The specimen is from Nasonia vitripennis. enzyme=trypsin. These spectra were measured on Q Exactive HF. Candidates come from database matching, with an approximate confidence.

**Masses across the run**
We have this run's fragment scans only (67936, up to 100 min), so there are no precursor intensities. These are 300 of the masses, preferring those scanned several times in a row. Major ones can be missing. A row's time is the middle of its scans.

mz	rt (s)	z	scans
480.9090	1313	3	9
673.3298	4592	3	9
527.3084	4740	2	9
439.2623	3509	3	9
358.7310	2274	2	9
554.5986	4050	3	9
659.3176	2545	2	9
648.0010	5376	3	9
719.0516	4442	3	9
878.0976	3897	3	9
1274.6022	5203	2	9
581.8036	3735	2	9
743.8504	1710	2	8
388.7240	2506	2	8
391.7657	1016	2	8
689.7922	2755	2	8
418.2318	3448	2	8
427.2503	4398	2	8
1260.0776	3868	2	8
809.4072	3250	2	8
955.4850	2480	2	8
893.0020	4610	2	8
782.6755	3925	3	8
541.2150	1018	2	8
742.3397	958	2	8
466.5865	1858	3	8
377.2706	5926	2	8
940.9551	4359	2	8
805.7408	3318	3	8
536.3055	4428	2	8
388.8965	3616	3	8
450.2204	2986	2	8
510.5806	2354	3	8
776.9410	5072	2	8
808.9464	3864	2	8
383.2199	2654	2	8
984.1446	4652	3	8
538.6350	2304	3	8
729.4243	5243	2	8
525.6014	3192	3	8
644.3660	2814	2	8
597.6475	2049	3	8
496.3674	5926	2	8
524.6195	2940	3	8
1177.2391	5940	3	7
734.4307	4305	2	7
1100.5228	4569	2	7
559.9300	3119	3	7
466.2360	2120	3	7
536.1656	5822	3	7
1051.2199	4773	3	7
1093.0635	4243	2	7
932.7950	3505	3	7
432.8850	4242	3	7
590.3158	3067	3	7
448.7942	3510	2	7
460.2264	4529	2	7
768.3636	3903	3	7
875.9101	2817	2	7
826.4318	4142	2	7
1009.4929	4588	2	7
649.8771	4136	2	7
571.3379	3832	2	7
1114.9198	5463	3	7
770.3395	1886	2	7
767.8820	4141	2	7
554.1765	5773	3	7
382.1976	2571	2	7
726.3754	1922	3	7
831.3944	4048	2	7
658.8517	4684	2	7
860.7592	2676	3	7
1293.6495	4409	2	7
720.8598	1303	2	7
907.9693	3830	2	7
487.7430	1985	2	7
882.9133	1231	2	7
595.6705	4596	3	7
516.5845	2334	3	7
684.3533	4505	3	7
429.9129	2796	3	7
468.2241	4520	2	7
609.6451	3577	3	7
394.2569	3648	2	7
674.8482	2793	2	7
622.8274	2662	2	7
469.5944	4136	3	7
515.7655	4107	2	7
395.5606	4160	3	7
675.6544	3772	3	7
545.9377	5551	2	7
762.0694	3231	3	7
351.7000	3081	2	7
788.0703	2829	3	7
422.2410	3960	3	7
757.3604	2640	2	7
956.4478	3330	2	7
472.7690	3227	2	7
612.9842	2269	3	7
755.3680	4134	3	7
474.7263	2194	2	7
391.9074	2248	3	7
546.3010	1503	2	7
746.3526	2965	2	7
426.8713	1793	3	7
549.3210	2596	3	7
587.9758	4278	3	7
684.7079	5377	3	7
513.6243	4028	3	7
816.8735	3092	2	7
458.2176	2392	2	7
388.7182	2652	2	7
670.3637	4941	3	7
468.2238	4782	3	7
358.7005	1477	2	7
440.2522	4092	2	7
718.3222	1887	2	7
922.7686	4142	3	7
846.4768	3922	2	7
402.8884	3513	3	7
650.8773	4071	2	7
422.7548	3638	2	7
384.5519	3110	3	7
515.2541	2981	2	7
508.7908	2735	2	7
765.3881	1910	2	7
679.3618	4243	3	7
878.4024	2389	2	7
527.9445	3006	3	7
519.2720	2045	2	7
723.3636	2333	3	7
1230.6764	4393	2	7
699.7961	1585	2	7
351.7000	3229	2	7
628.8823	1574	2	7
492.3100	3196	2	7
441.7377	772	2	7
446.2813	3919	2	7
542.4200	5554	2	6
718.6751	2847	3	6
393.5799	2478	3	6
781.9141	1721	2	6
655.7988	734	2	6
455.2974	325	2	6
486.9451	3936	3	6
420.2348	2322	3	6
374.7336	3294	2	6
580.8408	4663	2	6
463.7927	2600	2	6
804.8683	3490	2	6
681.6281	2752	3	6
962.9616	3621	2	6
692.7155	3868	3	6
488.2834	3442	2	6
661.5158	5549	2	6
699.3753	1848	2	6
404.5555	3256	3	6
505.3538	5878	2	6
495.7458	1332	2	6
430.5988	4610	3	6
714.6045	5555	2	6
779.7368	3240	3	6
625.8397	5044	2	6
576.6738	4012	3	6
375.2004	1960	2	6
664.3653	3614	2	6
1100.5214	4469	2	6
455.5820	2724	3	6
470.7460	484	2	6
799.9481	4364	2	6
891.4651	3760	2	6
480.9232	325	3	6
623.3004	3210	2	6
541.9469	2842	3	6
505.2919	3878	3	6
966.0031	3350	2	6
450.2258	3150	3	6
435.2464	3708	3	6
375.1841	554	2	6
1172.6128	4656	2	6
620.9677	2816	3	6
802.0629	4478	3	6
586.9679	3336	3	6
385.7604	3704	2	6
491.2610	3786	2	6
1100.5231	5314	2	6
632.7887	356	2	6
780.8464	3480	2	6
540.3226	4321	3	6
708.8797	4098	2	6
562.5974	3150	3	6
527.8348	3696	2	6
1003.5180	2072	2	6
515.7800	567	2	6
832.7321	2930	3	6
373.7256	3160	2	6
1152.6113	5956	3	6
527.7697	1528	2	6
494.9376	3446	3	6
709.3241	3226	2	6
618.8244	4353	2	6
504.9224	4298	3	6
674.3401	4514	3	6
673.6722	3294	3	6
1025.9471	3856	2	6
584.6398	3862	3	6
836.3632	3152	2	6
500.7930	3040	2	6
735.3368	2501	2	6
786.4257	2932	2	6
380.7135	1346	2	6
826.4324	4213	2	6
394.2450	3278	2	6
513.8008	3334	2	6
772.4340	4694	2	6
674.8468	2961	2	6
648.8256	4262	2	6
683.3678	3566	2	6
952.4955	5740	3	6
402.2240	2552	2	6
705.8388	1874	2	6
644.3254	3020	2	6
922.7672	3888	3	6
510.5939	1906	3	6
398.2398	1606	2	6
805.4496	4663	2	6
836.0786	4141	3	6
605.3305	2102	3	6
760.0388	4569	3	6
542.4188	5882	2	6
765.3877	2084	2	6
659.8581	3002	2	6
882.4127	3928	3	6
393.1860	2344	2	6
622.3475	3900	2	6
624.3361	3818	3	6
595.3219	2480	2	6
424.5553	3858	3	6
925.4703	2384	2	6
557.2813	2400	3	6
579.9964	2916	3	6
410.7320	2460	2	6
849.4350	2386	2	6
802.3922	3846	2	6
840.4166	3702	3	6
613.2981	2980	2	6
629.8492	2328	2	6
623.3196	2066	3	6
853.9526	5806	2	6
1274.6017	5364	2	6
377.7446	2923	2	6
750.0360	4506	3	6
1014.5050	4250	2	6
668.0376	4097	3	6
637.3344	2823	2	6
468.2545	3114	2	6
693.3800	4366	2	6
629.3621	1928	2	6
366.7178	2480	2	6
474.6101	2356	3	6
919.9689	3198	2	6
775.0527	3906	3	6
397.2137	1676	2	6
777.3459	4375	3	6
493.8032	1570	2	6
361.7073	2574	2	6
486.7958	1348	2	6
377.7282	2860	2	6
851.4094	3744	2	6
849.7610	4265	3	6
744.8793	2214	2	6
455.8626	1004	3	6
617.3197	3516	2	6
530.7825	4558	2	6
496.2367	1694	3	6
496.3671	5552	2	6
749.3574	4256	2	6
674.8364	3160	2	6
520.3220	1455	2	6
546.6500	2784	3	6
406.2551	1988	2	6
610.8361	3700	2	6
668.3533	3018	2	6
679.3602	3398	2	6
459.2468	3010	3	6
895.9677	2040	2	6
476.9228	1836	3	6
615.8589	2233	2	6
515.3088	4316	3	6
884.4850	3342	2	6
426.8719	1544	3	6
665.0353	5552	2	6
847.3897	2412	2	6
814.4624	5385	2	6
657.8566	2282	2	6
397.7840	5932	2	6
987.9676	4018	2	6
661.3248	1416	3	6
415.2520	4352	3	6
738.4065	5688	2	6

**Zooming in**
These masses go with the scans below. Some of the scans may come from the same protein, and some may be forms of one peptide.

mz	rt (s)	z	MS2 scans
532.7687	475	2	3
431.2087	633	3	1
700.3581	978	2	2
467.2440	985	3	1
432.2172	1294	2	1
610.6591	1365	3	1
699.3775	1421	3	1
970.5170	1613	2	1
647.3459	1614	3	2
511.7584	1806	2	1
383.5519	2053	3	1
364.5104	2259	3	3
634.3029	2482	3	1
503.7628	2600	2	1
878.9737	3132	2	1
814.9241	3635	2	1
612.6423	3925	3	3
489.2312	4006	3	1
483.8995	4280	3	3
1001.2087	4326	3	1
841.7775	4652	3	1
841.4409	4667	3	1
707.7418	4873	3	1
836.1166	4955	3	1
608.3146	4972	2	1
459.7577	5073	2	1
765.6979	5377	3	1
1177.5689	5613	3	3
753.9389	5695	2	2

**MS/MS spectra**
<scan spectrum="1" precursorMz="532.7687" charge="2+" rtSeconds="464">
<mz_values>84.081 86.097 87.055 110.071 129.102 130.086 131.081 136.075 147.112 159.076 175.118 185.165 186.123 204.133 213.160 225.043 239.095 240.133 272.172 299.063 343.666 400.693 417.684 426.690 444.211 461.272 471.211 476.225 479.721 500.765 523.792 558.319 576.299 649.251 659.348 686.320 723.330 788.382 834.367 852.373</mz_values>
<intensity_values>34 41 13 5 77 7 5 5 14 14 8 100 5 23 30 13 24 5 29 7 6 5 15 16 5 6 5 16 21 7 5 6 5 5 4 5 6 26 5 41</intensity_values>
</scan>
Annotation: 147.112 y1, 204.133 y2, 461.272 y4, 576.299 y5, 723.330 y6, 852.373 y7, 426.690 y7^2+, 476.225 y8^2+, 213.160 b2, 129.102 y1-H2O, 130.086 y1-NH3, 186.123 y2-H2O, 834.367 y7-H2O, 417.684 y7-H2O^2+, 185.165 a2, 500.765 prec-CH4SO^2+, 84.081 Imm-K-NH3, 86.097 Imm-L/I
Likeliest peptide: LVEM(+15.99)DKEGK
How sure: high
Other possibilities: n/a

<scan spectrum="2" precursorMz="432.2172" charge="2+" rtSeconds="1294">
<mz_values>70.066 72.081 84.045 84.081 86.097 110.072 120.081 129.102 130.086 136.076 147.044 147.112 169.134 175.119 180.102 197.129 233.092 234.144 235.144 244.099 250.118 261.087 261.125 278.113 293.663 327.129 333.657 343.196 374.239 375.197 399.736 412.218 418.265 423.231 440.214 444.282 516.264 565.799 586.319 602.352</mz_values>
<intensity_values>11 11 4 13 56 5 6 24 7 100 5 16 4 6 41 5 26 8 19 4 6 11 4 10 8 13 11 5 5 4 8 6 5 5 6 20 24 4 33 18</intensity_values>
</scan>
Annotation: 147.112 y1, 374.239 y3, 586.319 y5, 293.663 y5^2+, 278.113 b2, 129.102 y1-H2O, 130.086 y1-NH3, 261.087 b2-NH3, 250.118 a2, 327.129 internal-NPD, 440.214 internal-PDNL, 70.066 Imm-P, 84.081 Imm-K-NH3, 86.097 Imm-L/I, 136.076 Imm-Y
Likeliest peptide: YNPDNLK
How sure: fairly high
Other possibilities: n/a

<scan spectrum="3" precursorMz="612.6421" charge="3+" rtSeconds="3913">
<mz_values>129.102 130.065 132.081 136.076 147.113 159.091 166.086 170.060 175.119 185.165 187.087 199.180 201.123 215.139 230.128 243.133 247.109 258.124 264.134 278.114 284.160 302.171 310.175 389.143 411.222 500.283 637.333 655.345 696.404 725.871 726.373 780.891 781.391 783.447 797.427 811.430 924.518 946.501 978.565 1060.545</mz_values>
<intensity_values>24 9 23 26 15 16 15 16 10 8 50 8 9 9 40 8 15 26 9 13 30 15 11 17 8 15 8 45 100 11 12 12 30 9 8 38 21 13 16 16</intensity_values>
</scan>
Annotation: 147.113 y1, 310.175 y2, 411.222 y3, 655.345 y5, 946.501 y7, 1060.545 y8, 725.871 y11^2+, 258.124 b2, 129.102 y1-H2O, 637.333 y5-H2O, 780.891 y12-H2O^2+, 781.391 y12-NH3^2+, 230.128 a2, 136.076 Imm-Y, 159.091 Imm-W, 726.373 y11^2+ isotope
Likeliest peptide: AWQYNLNYKPFTYK
How sure: high
Other possibilities: n/a

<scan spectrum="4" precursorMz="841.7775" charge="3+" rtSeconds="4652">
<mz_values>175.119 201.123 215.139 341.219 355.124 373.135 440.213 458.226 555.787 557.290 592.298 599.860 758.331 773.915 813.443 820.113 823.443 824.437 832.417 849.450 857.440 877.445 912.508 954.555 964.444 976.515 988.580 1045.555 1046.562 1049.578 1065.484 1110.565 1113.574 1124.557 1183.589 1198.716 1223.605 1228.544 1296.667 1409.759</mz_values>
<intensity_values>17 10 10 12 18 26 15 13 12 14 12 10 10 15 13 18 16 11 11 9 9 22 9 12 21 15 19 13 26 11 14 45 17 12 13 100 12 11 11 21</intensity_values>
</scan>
Annotation: 175.119 y1, 877.445 y7, 976.515 y8, 1113.574 y9, 557.290 y9^2+, 1183.589 b11, 592.298 b11^2+, 1296.667 b12, 1409.759 b13, 773.915 b14^2+, 823.443 b15^2+, 813.443 y7-CH4SO, 1049.578 y9-CH4SO, 820.113 prec-CH4SO^3+
Likeliest peptide: VIRPDVAC(+57.02)TNGIIHVIDDVM(+15.99)LR selected as M+1
How sure: fairly high
Other possibilities: n/a

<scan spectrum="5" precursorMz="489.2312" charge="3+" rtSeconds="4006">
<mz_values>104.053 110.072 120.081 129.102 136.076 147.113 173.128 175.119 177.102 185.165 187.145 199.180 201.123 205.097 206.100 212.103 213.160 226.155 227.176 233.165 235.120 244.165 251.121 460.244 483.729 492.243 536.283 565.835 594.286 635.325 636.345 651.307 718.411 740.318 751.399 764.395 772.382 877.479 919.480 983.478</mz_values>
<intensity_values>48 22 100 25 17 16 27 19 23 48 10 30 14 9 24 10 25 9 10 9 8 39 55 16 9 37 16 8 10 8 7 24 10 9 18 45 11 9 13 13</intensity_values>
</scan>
Annotation: 147.113 y1, 244.165 y2, 635.325 y5, 772.382 y6, 983.478 y8, 492.243 y8^2+, 594.286 y10^2+, 129.102 y1-H2O, 226.155 y2-H2O, 919.480 y8-CH4SO, 460.244 y8-CH4SO^2+, 483.729 y8-NH3^2+, 251.121 a2, 177.102 internal-FG-CO, 205.097 internal-FG, 212.103 internal-PN, 740.318 internal-PNHMM(+15.99)L, 104.053 Imm-M, 110.072 Imm-H, 120.081 Imm-F
Likeliest peptide: MFGFPNHMM(+15.99)LPK
How sure: low
Other possibilities: MFGFPNHM(+15.99)MLPK [low]
Positional isomers that this scan does not fully resolve.

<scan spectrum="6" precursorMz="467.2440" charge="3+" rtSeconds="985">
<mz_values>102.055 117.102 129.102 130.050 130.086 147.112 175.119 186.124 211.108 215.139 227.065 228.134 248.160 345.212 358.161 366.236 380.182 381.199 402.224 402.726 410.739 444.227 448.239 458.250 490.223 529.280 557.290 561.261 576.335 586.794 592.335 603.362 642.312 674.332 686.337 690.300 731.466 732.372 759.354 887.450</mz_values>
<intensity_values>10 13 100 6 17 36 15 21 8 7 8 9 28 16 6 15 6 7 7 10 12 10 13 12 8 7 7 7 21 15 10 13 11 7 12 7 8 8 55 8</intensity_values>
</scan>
Annotation: 175.119 y1, 759.354 y6, 380.182 y6^2+, 887.450 y7, 444.227 y7^2+, 529.280 y9^2+, 586.794 y10^2+, 228.134 b2, 642.312 y11-NH3^2+, 211.108 b2-NH3
Likeliest peptide: VQDAVKPC(+57.02)NVNR
How sure: fairly high
Other possibilities: n/a

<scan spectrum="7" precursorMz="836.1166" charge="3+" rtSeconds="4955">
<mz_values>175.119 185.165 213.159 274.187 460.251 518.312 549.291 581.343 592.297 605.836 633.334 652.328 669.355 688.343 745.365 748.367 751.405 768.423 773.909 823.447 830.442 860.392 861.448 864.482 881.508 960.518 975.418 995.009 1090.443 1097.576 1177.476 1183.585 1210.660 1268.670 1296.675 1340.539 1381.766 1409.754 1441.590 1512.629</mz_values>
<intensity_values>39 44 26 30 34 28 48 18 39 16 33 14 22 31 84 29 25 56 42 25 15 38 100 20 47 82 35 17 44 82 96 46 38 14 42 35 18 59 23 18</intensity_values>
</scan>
Annotation: 175.119 y1, 518.312 y4, 633.334 y5, 748.367 y6, 861.448 y7, 960.518 y8, 1097.576 y9, 549.291 y9^2+, 1210.660 y10, 605.836 y10^2+, 213.159 b2, 581.343 b5, 1183.585 b11, 592.297 b11^2+, 1296.675 b12, 1409.754 b13, 773.909 b14^2+, 823.447 b15^2+, 995.009 b18^2+, 185.165 a2, 1268.670 a12, 1381.766 a13, 830.442 prec-NH3^3+
Likeliest peptide: VIRPDVAC(+57.02)TNGIIHVIDDVMLR
How sure: high
Other possibilities: n/a
Likely also present: IVENVNVIIATYSDDDGPMGEVR (3+, m/z 836.07): 274.187 y2, 460.251 y4, 669.355 b6, 688.343 y6, 745.365 y7, 768.423 b7, 860.392 y8, 881.508 b8, 975.418 y9, 1090.443 y10, 1177.476 y11, 1340.539 y12, 1441.590 y13, 1512.629 y14

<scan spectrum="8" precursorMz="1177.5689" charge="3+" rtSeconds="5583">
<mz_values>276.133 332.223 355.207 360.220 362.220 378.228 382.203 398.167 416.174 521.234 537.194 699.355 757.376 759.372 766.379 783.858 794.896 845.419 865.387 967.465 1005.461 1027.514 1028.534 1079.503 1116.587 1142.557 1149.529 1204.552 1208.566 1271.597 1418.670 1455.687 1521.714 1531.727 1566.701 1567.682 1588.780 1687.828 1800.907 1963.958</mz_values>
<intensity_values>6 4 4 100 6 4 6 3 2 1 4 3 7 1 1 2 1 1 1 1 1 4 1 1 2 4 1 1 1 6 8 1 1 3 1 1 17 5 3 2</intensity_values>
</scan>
Annotation: -
Likeliest peptide: not identified
Seems to contain ions of: FQSSAVM(+15.99)ALQEASEAYLVGLFEDTNLC(+57.02)AIHAK (3+, m/z 1177.24): 276.133 b2, 355.207 y3, 521.234 b5, 1142.557 y10, 1208.566 b11, 1271.597 y11, 1418.670 y12, 1566.701 b15, 1588.780 y14

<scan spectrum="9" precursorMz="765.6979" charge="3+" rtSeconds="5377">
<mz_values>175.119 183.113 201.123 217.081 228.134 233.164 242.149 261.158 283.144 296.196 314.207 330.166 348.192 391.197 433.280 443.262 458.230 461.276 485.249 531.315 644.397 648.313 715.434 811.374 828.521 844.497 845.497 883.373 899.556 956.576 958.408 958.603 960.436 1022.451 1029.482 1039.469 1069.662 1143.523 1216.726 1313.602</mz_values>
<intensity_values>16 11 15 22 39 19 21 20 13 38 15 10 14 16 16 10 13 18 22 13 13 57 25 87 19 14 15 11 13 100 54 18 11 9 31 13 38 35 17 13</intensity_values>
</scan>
Annotation: 175.119 y1, 485.249 y3, 648.313 y4, 811.374 y5, 1029.482 y7, 1143.523 y8, 228.134 b2, 391.197 b3, 883.373 b7, 1039.469 b9, 1022.451 b9-NH3
Likeliest peptide: LNYFTEDVGLNAFYYYFR
How sure: high
Other possibilities: n/a
Likely also present: LSLFIGAIAIGDLVK (2+, m/z 765.47): 201.123 b2, 314.207 b3, 461.276 b4, 531.315 y5, 644.397 y6, 715.434 y7, 828.521 y8, 899.556 y9, 956.576 y10, 1069.662 y11, 1216.726 y12

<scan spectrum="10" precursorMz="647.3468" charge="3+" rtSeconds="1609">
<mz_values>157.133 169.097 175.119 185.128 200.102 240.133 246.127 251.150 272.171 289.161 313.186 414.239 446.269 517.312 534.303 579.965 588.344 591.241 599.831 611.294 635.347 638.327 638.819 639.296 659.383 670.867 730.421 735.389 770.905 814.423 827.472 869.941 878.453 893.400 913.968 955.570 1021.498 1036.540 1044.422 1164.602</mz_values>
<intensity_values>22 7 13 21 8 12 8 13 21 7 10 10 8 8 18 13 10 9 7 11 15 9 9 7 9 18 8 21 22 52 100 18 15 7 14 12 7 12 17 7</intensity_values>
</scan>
Annotation: 175.119 y1, 446.269 y4, 517.312 y5, 588.344 y6, 659.383 y7, 730.421 y8, 827.472 y9, 414.239 y9^2+, 955.570 y10, 599.831 y12^2+, 635.347 y13^2+, 670.867 y14^2+, 735.389 y15^2+, 770.905 y16^2+, 814.423 y17^2+, 878.453 y18^2+, 913.968 y19^2+, 185.128 b2, 313.186 b3, 869.941 y18-NH3^2+, 157.133 a2, 169.097 internal-PA, 200.102 internal-AQ, 240.133 internal-PAA
Likeliest peptide: LAQSAEAANEKPAAAAAVTR
How sure: high
Other possibilities: n/a

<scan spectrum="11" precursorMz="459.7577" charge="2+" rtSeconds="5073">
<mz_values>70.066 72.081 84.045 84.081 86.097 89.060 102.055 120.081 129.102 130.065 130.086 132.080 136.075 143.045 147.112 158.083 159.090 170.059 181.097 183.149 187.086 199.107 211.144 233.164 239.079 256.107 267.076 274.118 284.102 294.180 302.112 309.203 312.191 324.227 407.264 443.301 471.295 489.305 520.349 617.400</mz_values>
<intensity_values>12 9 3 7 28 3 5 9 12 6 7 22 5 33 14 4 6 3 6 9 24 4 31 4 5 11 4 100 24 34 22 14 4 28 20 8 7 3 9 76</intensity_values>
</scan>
Annotation: 147.112 y1, 294.180 y2, 407.264 y3, 520.349 y4, 617.400 y5, 309.203 y5^2+, 302.112 b2, 129.102 y1-H2O, 130.086 y1-NH3, 284.102 b2-H2O, 274.118 a2, 183.149 internal-PL-CO, 211.144 internal-PL, 324.227 internal-PLL, 471.295 internal-PLLF, 70.066 Imm-P, 84.081 Imm-K-NH3, 86.097 Imm-L/I, 120.081 Imm-F, 159.090 Imm-W
Likeliest peptide: DWPLLFK
How sure: high
Other possibilities: n/a

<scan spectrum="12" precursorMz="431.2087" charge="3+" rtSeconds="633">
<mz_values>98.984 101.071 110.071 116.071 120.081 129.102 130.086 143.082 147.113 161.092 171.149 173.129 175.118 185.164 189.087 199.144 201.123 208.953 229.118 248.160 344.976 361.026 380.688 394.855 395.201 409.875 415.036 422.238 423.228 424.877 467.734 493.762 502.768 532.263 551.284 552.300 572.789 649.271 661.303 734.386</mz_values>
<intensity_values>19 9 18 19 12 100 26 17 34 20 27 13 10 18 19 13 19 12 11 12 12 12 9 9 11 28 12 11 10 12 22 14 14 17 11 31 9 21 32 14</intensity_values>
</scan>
Annotation: -
Likeliest peptide: unknown

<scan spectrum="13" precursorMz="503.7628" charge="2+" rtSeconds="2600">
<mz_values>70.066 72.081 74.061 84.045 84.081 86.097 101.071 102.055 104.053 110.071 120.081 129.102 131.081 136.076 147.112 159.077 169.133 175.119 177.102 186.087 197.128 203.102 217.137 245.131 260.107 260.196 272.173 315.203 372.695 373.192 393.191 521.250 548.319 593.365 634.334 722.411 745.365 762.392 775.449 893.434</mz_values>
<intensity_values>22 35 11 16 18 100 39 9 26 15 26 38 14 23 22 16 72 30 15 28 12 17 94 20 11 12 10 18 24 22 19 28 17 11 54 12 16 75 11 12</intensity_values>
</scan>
Annotation: 175.119 y1, 393.191 y3, 521.250 y4, 634.334 y5, 762.392 y6, 893.434 y7, 245.131 b2, 373.192 b3, 745.365 y6-NH3, 372.695 y6-H2O^2+, 217.137 a2, 260.107 internal-MQ, 84.045 Imm-Q-NH3, 86.097 Imm-L/I, 101.071 Imm-Q, 104.053 Imm-M
Likeliest peptide: LMQLQSMR
How sure: high
Other possibilities: n/a

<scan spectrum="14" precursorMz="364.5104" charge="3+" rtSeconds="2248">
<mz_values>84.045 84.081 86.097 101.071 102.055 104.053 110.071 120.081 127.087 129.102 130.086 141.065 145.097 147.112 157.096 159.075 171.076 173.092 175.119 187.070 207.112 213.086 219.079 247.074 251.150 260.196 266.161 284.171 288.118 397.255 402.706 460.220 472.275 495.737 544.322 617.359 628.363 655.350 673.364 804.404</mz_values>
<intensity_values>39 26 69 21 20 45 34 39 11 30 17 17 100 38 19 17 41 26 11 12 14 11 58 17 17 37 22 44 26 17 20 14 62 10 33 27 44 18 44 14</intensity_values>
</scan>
Annotation: 147.112 y1, 284.171 y2, 397.255 y3, 544.322 y4, 673.364 y5, 804.404 y6, 402.706 y6^2+, 460.220 y7^2+, 495.737 y8^2+, 173.092 b2, 288.118 b3, 129.102 y1-H2O, 130.086 y1-NH3, 266.161 y2-H2O, 655.350 y5-H2O, 145.097 a2, 159.075 internal-AD-CO, 187.070 internal-AD, 219.079 internal-DM-CO, 247.074 internal-DM, 251.150 internal-LH, 84.045 Imm-E-H2O, 84.081 Imm-K-NH3, 86.097 Imm-L/I, 102.055 Imm-E, 104.053 Imm-M, 110.071 Imm-H, 120.081 Imm-F
Likeliest peptide: TADMEFLHK
How sure: high
Other possibilities: n/a

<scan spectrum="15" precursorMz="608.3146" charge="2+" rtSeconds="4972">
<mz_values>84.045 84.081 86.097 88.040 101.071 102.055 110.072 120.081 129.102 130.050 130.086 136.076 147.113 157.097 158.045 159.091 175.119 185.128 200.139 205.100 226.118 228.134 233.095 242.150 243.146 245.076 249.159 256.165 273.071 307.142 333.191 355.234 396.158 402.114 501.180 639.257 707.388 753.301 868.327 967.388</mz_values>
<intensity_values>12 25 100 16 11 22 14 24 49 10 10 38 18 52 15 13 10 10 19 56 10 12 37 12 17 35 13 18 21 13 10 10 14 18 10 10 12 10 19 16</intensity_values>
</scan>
Annotation: 333.191 y2, 707.388 y5, 233.095 b2, 396.158 b3, 84.081 Imm-K-NH3, 86.097 Imm-L/I, 120.081 Imm-F, 136.076 Imm-Y, 159.091 Imm-W
Likeliest peptide: TMYLFLNKW
How sure: high
Other possibilities: n/a

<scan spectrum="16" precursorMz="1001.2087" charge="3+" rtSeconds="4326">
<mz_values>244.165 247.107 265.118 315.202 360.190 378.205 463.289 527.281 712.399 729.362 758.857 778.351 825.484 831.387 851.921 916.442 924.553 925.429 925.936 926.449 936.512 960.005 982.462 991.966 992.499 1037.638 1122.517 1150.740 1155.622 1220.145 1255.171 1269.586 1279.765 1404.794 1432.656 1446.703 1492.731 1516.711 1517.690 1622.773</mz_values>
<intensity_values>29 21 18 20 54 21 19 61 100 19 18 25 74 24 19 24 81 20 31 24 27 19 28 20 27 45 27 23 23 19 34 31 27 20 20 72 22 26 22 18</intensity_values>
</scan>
Annotation: -
Likeliest peptide: not identified

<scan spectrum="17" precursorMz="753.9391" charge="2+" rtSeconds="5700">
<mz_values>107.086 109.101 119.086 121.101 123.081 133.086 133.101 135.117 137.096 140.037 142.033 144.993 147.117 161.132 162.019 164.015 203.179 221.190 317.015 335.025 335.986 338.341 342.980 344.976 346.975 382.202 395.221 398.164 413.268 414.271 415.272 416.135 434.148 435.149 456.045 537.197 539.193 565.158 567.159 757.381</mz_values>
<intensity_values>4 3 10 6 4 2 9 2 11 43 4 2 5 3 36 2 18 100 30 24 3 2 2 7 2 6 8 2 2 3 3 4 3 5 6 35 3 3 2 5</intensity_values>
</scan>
Annotation: 414.271 b4
Likeliest peptide: KALTIFDDSRVIK selected as M+1
How sure: very low
Other possibilities: n/a

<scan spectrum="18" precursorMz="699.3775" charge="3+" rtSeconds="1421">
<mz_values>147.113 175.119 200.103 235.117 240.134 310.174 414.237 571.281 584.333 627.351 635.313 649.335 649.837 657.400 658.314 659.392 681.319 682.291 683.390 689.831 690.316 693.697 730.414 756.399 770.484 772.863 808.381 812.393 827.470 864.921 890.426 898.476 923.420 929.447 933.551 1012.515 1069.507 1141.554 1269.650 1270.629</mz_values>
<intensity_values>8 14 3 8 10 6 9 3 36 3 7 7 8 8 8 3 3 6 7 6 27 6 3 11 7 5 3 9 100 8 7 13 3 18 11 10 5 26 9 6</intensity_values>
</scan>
Relative to scan 10, the neutral mass is about 156.09 Da heavier. Recurring here: that scan's y1, y8, y9 and y9^2+.
Annotation: 175.119 y1, 730.414 y8, 827.470 y9, 414.237 y9^2+, 627.351 b6, 756.399 b7, 898.476 b9, 1012.515 b10, 1141.554 b11, 571.281 b11^2+, 1269.650 b12, 693.697 prec-NH3^3+, 200.103 internal-AQ, 240.134 internal-PAA
Likeliest peptide: RLAQSAEAANEKPAAAAAVTR
How sure: fairly high
Other possibilities: n/a

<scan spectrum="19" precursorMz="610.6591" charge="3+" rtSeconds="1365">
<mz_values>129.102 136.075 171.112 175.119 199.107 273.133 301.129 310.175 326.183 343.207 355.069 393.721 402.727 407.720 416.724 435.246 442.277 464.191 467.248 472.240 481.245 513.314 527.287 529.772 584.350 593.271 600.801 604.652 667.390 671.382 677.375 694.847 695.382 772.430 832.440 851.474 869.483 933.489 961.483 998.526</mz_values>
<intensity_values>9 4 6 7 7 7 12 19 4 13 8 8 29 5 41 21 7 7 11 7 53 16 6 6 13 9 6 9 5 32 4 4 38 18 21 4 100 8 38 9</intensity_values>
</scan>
Annotation: 175.119 y1, 343.207 y3, 442.277 y4, 513.314 y5, 584.350 y6, 671.382 y7, 772.430 y8, 869.483 y9, 435.246 y9^2+, 998.526 y10, 527.287 b5, 695.382 b7, 832.440 b8, 416.724 b8^2+, 961.483 b9, 481.245 b9^2+, 529.772 b10^2+, 694.847 b14^2+, 326.183 y3-NH3, 851.474 y9-H2O, 677.375 b7-H2O, 407.720 b8-H2O^2+, 472.240 b9-H2O^2+, 667.390 a7, 933.489 a9, 604.652 prec-H2O^3+, 171.112 internal-AV, 199.107 internal-PT
Likeliest peptide: EAVRAPAHEPTSAAVPAR
How sure: high
Other possibilities: n/a

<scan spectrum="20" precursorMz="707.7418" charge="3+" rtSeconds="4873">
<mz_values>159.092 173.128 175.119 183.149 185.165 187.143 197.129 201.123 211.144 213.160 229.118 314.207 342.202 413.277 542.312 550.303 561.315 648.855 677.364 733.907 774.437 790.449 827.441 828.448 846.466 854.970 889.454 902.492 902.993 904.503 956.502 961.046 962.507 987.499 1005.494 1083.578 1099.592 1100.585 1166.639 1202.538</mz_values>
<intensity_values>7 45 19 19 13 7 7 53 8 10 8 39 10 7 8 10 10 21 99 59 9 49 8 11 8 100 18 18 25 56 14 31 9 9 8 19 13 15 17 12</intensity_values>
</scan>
Annotation: 175.119 y1, 1083.578 y9, 648.855 y11^2+, 677.364 y12^2+, 733.907 y13^2+, 790.449 y14^2+, 854.970 y15^2+, 904.503 y16^2+, 961.046 y17^2+, 201.123 b2, 314.207 b3, 413.277 b4, 173.128 a2, 185.165 internal-LV-CO, 213.160 internal-LV, 229.118 internal-VE, 342.202 internal-LVE
Likeliest peptide: SLLVELLGGRPQVNEEVLR
How sure: high
Other possibilities: n/a

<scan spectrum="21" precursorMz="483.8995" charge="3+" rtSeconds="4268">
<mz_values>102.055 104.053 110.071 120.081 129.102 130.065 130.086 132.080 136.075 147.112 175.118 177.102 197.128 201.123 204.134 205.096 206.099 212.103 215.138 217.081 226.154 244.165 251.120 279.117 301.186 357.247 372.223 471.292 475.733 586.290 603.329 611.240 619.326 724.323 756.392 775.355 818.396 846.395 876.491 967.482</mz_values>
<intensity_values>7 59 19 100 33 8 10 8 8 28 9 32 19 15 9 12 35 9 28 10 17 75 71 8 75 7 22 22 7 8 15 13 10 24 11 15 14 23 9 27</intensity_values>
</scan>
Annotation: 147.112 y1, 244.165 y2, 357.247 y3, 619.326 y5, 756.392 y6, 967.482 y8, 586.290 y10^2+, 279.117 b2, 129.102 y1-H2O, 130.086 y1-NH3, 226.154 y2-H2O, 475.733 y8-NH3^2+, 251.120 a2, 177.102 internal-FG-CO, 205.096 internal-FG, 212.103 internal-PN, 611.240 internal-PNHMM, 724.323 internal-PNHMML, 104.053 Imm-M, 110.071 Imm-H, 120.081 Imm-F
Likeliest peptide: MFGFPNHMMLPK
How sure: high
Other possibilities: n/a

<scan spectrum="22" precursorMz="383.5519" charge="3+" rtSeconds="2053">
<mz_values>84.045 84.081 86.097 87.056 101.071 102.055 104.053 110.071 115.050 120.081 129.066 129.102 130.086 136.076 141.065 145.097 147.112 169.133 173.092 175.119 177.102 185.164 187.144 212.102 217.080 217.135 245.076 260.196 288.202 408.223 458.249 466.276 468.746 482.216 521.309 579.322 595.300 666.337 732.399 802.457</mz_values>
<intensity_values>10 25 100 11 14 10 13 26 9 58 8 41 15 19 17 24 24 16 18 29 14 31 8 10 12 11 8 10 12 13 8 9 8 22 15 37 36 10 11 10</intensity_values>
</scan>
Annotation: 147.112 y1, 732.399 y6, 468.746 y8^2+, 129.102 y1-H2O, 130.086 y1-NH3, 185.164 a2, 84.081 Imm-K-NH3, 86.097 Imm-L/I, 87.056 Imm-N, 120.081 Imm-F
Likeliest peptide: IVGFNDSIRK
How sure: low
Other possibilities: n/a

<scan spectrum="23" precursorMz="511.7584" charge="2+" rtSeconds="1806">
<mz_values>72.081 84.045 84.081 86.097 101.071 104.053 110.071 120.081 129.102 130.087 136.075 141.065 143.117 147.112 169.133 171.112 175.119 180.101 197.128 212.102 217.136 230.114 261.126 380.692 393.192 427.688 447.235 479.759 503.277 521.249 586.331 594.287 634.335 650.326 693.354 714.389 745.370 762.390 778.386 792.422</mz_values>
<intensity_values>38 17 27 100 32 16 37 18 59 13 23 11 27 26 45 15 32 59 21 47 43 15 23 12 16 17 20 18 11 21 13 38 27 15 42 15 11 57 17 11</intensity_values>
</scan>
Relative to scan 13, this peptide measures about 15.99 Da heavier. Shared peaks include that scan's y1, y3, y4, y5 and y6. Moved by the same mass: that scan's b2 to 261.126.
Annotation: 175.119 y1, 393.192 y3, 521.249 y4, 634.335 y5, 762.390 y6, 261.126 b2, 745.370 y6-NH3, 197.128 b2-CH4SO, 479.759 prec-CH4SO^2+, 84.045 Imm-Q-NH3, 86.097 Imm-L/I, 101.071 Imm-Q, 104.053 Imm-M
Likeliest peptide: LM(+15.99)QLQSMR
How sure: high
Other possibilities: n/a

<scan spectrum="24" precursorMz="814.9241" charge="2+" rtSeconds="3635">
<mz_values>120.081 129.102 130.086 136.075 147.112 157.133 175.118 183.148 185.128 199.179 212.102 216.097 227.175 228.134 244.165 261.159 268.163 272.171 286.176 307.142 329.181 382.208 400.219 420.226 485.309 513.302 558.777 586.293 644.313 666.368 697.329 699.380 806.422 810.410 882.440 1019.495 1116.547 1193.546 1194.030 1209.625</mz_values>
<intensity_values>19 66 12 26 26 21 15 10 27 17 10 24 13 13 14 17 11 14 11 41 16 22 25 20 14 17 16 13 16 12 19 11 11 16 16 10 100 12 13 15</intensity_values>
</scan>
Annotation: 147.112 y1, 307.142 y2, 420.226 y3, 666.368 y5, 882.440 y7, 1019.495 y8, 1116.547 y9, 558.777 y9^2+, 185.128 b2, 286.176 b3, 400.219 b4, 513.302 b5, 1209.625 b11, 129.102 y1-H2O, 130.086 y1-NH3, 268.163 b3-H2O, 382.208 b4-H2O, 157.133 a2, 485.309 a5, 216.097 internal-TN, 228.134 internal-NL, 329.181 internal-LTN, 697.329 internal-PHTDFV, 120.081 Imm-F
Likeliest peptide: ALTNLPHTDFVLC(+57.02)K
How sure: high
Other possibilities: n/a

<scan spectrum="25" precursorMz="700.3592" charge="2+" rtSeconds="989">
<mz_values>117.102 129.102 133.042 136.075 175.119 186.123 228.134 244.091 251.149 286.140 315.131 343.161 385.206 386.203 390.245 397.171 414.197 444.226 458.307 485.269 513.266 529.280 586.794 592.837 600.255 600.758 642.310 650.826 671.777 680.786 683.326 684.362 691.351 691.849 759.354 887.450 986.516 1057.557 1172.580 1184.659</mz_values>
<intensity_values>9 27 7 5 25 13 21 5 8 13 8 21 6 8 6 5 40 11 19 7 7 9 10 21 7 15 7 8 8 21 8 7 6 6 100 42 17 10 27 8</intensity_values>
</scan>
The same neutral mass as scan 6, in a different charge state and at about the same time. The peaks in common include that scan's b2, y1, y6, y7, y7^2+, y9^2+ and y10^2+.
Annotation: 175.119 y1, 759.354 y6, 887.450 y7, 444.226 y7^2+, 986.516 y8, 1057.557 y9, 529.280 y9^2+, 1172.580 y10, 586.794 y10^2+, 650.826 y11^2+, 228.134 b2, 343.161 b3, 414.197 b4, 513.266 b5, 642.310 y11-NH3^2+, 397.171 b4-NH3, 386.203 a4, 485.269 a5, 691.351 prec-H2O^2+, 691.849 prec-NH3^2+, 244.091 internal-QD, 286.140 internal-DAV, 315.131 internal-QDA, 133.042 Imm-C(cam)
Likeliest peptide: VQDAVKPC(+57.02)NVNR
How sure: high
Other possibilities: n/a

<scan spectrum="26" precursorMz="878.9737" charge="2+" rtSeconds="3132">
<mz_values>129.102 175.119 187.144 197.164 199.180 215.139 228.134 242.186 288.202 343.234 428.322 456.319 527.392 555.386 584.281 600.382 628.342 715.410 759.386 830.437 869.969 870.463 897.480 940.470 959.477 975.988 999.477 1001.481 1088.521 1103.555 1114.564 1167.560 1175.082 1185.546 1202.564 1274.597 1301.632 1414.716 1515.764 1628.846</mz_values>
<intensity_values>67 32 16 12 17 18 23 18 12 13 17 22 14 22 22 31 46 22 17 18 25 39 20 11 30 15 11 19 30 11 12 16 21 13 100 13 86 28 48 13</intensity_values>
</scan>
Annotation: 175.119 y1, 288.202 y2, 600.382 y5, 715.410 y6, 830.437 y7, 959.477 y8, 1088.521 y9, 1202.564 y10, 1301.632 y11, 1414.716 y12, 1515.764 y13, 1628.846 y14, 242.186 b2, 343.234 b3, 456.319 b4, 555.386 b5, 1185.546 y10-NH3, 428.322 a4, 527.392 a5, 869.969 prec-H2O^2+, 870.463 prec-NH3^2+, 187.144 internal-LT-CO, 215.139 internal-LT
Likeliest peptide: KLTIVNEEDDVNVIR
How sure: high
Other possibilities: n/a
Likely also present: IIEQC(+57.02)LNQMPAGEVR (2+, m/z 879.44): 628.342 y6, 759.386 y7, 1001.481 y9, 1114.564 y10, 1274.597 y11

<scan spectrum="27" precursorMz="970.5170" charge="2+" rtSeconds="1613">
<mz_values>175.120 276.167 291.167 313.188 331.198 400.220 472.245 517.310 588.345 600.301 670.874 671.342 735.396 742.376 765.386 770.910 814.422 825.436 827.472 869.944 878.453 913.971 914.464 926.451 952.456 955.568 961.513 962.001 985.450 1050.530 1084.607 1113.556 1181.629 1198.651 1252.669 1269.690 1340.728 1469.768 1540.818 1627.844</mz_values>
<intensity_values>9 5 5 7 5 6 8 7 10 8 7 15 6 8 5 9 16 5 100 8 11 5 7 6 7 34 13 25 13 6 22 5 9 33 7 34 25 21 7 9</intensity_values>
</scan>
Same neutral mass as scan 10, in a different charge state and at about the same time. Recurring here: that scan's y9, y10, y14^2+, y15^2+, y16^2+, y17^2+, y18^2+ and y19^2+.
Annotation: 175.120 y1, 276.167 y2, 517.310 y5, 588.345 y6, 827.472 y9, 955.568 y10, 1084.607 y11, 1198.651 y12, 1269.690 y13, 1340.728 y14, 670.874 y14^2+, 1469.768 y15, 735.396 y15^2+, 1540.818 y16, 770.910 y16^2+, 1627.844 y17, 814.422 y17^2+, 878.453 y18^2+, 913.971 y19^2+, 313.188 b3, 400.220 b4, 600.301 b6, 671.342 b7, 742.376 b8, 985.450 b10, 1113.556 b11, 1181.629 y12-NH3, 1252.669 y13-NH3, 869.944 y18-NH3^2+, 961.513 prec-H2O^2+, 962.001 prec-NH3^2+, 914.464 y19^2+ isotope
Likeliest peptide: LAQSAEAANEKPAAAAAVTR
How sure: high
Other possibilities: n/a

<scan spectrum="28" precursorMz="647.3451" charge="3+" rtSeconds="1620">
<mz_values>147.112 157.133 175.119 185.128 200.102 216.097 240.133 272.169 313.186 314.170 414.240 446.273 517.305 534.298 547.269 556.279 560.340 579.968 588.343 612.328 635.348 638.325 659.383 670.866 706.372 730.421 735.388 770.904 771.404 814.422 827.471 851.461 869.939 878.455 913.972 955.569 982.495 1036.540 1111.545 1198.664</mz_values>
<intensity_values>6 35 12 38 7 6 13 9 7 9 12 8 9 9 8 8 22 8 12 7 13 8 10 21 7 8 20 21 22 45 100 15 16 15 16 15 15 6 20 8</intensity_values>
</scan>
Same precursor as scan 10 and at about the same time. The peaks in common include that scan's y10, y13^2+, y14^2+, y15^2+, y16^2+, y17^2+, y18^2+ and y19^2+.
Annotation: 175.119 y1, 446.273 y4, 517.305 y5, 588.343 y6, 659.383 y7, 730.421 y8, 827.471 y9, 414.240 y9^2+, 955.569 y10, 1198.664 y12, 635.348 y13^2+, 670.866 y14^2+, 735.388 y15^2+, 770.904 y16^2+, 814.422 y17^2+, 878.455 y18^2+, 913.972 y19^2+, 185.128 b2, 313.186 b3, 534.298 y11-NH3^2+, 869.939 y18-NH3^2+, 157.133 a2, 200.102 internal-AQ, 216.097 internal-QS, 240.133 internal-PAA, 771.404 y16^2+ isotope
Likeliest peptide: LAQSAEAANEKPAAAAAVTR
How sure: high
Other possibilities: n/a

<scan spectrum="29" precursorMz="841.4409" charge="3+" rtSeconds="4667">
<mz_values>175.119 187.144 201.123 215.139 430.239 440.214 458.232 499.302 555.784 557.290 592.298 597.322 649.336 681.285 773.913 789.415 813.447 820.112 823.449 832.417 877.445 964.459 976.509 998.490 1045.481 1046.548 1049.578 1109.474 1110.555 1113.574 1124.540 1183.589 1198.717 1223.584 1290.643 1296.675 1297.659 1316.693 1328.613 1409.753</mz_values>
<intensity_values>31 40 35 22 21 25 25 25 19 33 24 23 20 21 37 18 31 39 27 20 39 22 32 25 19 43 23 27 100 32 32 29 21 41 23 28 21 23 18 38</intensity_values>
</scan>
Relative to scan 7, the neutral mass is about 15.97 Da heavier. Shared peaks include scan 7's b11, b11^2+, b12, b13, b14^2+, b15^2+ and y1. Moved by the same mass, divided by the ion's charge: scan 7's y8 to 976.509, y9 to 1113.574, y9^2+ to 557.290.
Annotation: 175.119 y1, 649.336 y5, 877.445 y7, 976.509 y8, 1113.574 y9, 557.290 y9^2+, 1183.589 b11, 592.298 b11^2+, 1296.675 b12, 1409.753 b13, 773.913 b14^2+, 823.449 b15^2+, 813.447 y7-CH4SO, 1049.578 y9-CH4SO, 820.112 prec-CH4SO^3+
Likeliest peptide: VIRPDVAC(+57.02)TNGIIHVIDDVM(+15.99)LR
How sure: fairly high
Other possibilities: n/a

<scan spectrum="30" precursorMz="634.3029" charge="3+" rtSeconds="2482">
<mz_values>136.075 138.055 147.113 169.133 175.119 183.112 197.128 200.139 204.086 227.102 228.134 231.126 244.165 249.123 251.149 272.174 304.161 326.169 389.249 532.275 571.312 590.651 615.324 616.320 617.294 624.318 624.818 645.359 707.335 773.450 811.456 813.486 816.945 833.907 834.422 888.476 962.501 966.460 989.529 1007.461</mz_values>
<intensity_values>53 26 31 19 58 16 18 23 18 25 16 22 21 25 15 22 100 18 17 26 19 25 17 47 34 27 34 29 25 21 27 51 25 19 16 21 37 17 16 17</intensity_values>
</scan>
Annotation: 147.113 y1, 833.907 y14^2+, 616.320 y5-H2O, 617.294 y5-NH3, 136.075 Imm-Y
Likeliest peptide: SM(+15.99)GLEVYNKNDDLVC(+57.02)K
How sure: low
Other possibilities: n/a

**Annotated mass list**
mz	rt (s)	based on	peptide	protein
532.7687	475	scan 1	LVEM(+15.99)DKEGK	FAS1 domain-containing protein (A0A7M7IPR5)
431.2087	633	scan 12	no label	-
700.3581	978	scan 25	VQDAVKPC(+57.02)NVNR	MICOS complex subunit MIC19 (A0A7M7LUA7)
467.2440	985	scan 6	VQDAVKPC(+57.02)NVNR	MICOS complex subunit MIC19 (A0A7M7LUA7)
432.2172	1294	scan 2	YNPDNLK	Eukaryotic translation initiation factor 3 subunit K (A0A7M7G7D7)
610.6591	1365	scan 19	EAVRAPAHEPTSAAVPAR	MICOS complex subunit MIC19 (A0A7M7LUA7)
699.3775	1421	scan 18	RLAQSAEAANEKPAAAAAVTR	MICOS complex subunit MIC19 (A0A7M7LUA7)
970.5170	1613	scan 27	LAQSAEAANEKPAAAAAVTR	MICOS complex subunit MIC19 (A0A7M7LUA7)
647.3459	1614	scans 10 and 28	LAQSAEAANEKPAAAAAVTR	MICOS complex subunit MIC19 (A0A7M7LUA7)
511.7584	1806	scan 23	LM(+15.99)QLQSMR	FAS1 domain-containing protein (A0A7M7IPR5)
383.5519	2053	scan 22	IVGFNDSIRK (uncertain)	Eukaryotic translation initiation factor 3 subunit K (A0A7M7G7D7), if the peptide is right
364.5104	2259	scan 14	TADMEFLHK	Uncharacterized protein (A0A7M7IX93)
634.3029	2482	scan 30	SM(+15.99)GLEVYNKNDDLVC(+57.02)K (uncertain)	CAP-Gly domain-containing protein (A0A7M7GDJ0), if the peptide is right
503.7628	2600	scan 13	LMQLQSMR	FAS1 domain-containing protein (A0A7M7IPR5)
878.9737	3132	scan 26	KLTIVNEEDDVNVIR	MICOS complex subunit MIC19 (A0A7M7LUA7)
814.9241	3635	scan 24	ALTNLPHTDFVLC(+57.02)K	Eukaryotic translation initiation factor 3 subunit K (A0A7M7G7D7)
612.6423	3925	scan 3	AWQYNLNYKPFTYK	Uncharacterized protein (A0A7M7IX93)
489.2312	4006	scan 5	MFGFPNHMM(+15.99)LPK (site uncertain)	Uncharacterized protein (A0A7M7IX93)
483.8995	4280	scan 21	MFGFPNHMMLPK	Uncharacterized protein (A0A7M7IX93)
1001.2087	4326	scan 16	no label	-
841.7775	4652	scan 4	VIRPDVAC(+57.02)TNGIIHVIDDVM(+15.99)LR selected as M+1	FAS1 domain-containing protein (A0A7M7IPR5)
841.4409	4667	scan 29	VIRPDVAC(+57.02)TNGIIHVIDDVM(+15.99)LR	FAS1 domain-containing protein (A0A7M7IPR5)
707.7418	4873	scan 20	SLLVELLGGRPQVNEEVLR	Eukaryotic translation initiation factor 3 subunit K (A0A7M7G7D7)
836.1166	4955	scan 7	VIRPDVAC(+57.02)TNGIIHVIDDVMLR	FAS1 domain-containing protein (A0A7M7IPR5)
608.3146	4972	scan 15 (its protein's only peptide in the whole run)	TMYLFLNKW	atp8 (rests on one peptide)
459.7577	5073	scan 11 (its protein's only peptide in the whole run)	DWPLLFK	Uncharacterized protein (A0A7M6UL74) (rests on one peptide)
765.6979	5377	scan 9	LNYFTEDVGLNAFYYYFR	Uncharacterized protein (A0A7M7IX93)
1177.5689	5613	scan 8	no label	-
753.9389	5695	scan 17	KALTIFDDSRVIK selected as M+1 (only a guess)	MICOS complex subunit MIC19 (A0A7M7LUA7), if the peptide is right

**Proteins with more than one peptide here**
- Scans 1, 4, 7, 13, 23 and 29: 3 peptides of FAS1 domain-containing protein (A0A7M7IPR5). These scans cover residues 584-600 and 643-664 of its 695 residues.
- Scans 2, 20 and 24: 3 peptides of Eukaryotic translation initiation factor 3 subunit K (100117980, A0A7M7G7D7). These scans cover residues 19-25, 71-84 and 154-172 of its 219 residues. Scan 22 may belong here too.
- Scans 3, 5, 9, 14 and 21: 4 peptides of Uncharacterized protein (A0A7M7IX93). These scans cover residues 28-36, 231-248, 501-514 and 610-621 of its 698 residues.
- Scans 6, 10, 18, 19, 25, 26, 27 and 28: 5 peptides of MICOS complex subunit MIC19 (100116843, A0A7M7LUA7). These scans cover residues 9-23, 31-69 and 144-155 of its 194 residues. Scan 17 may belong here too.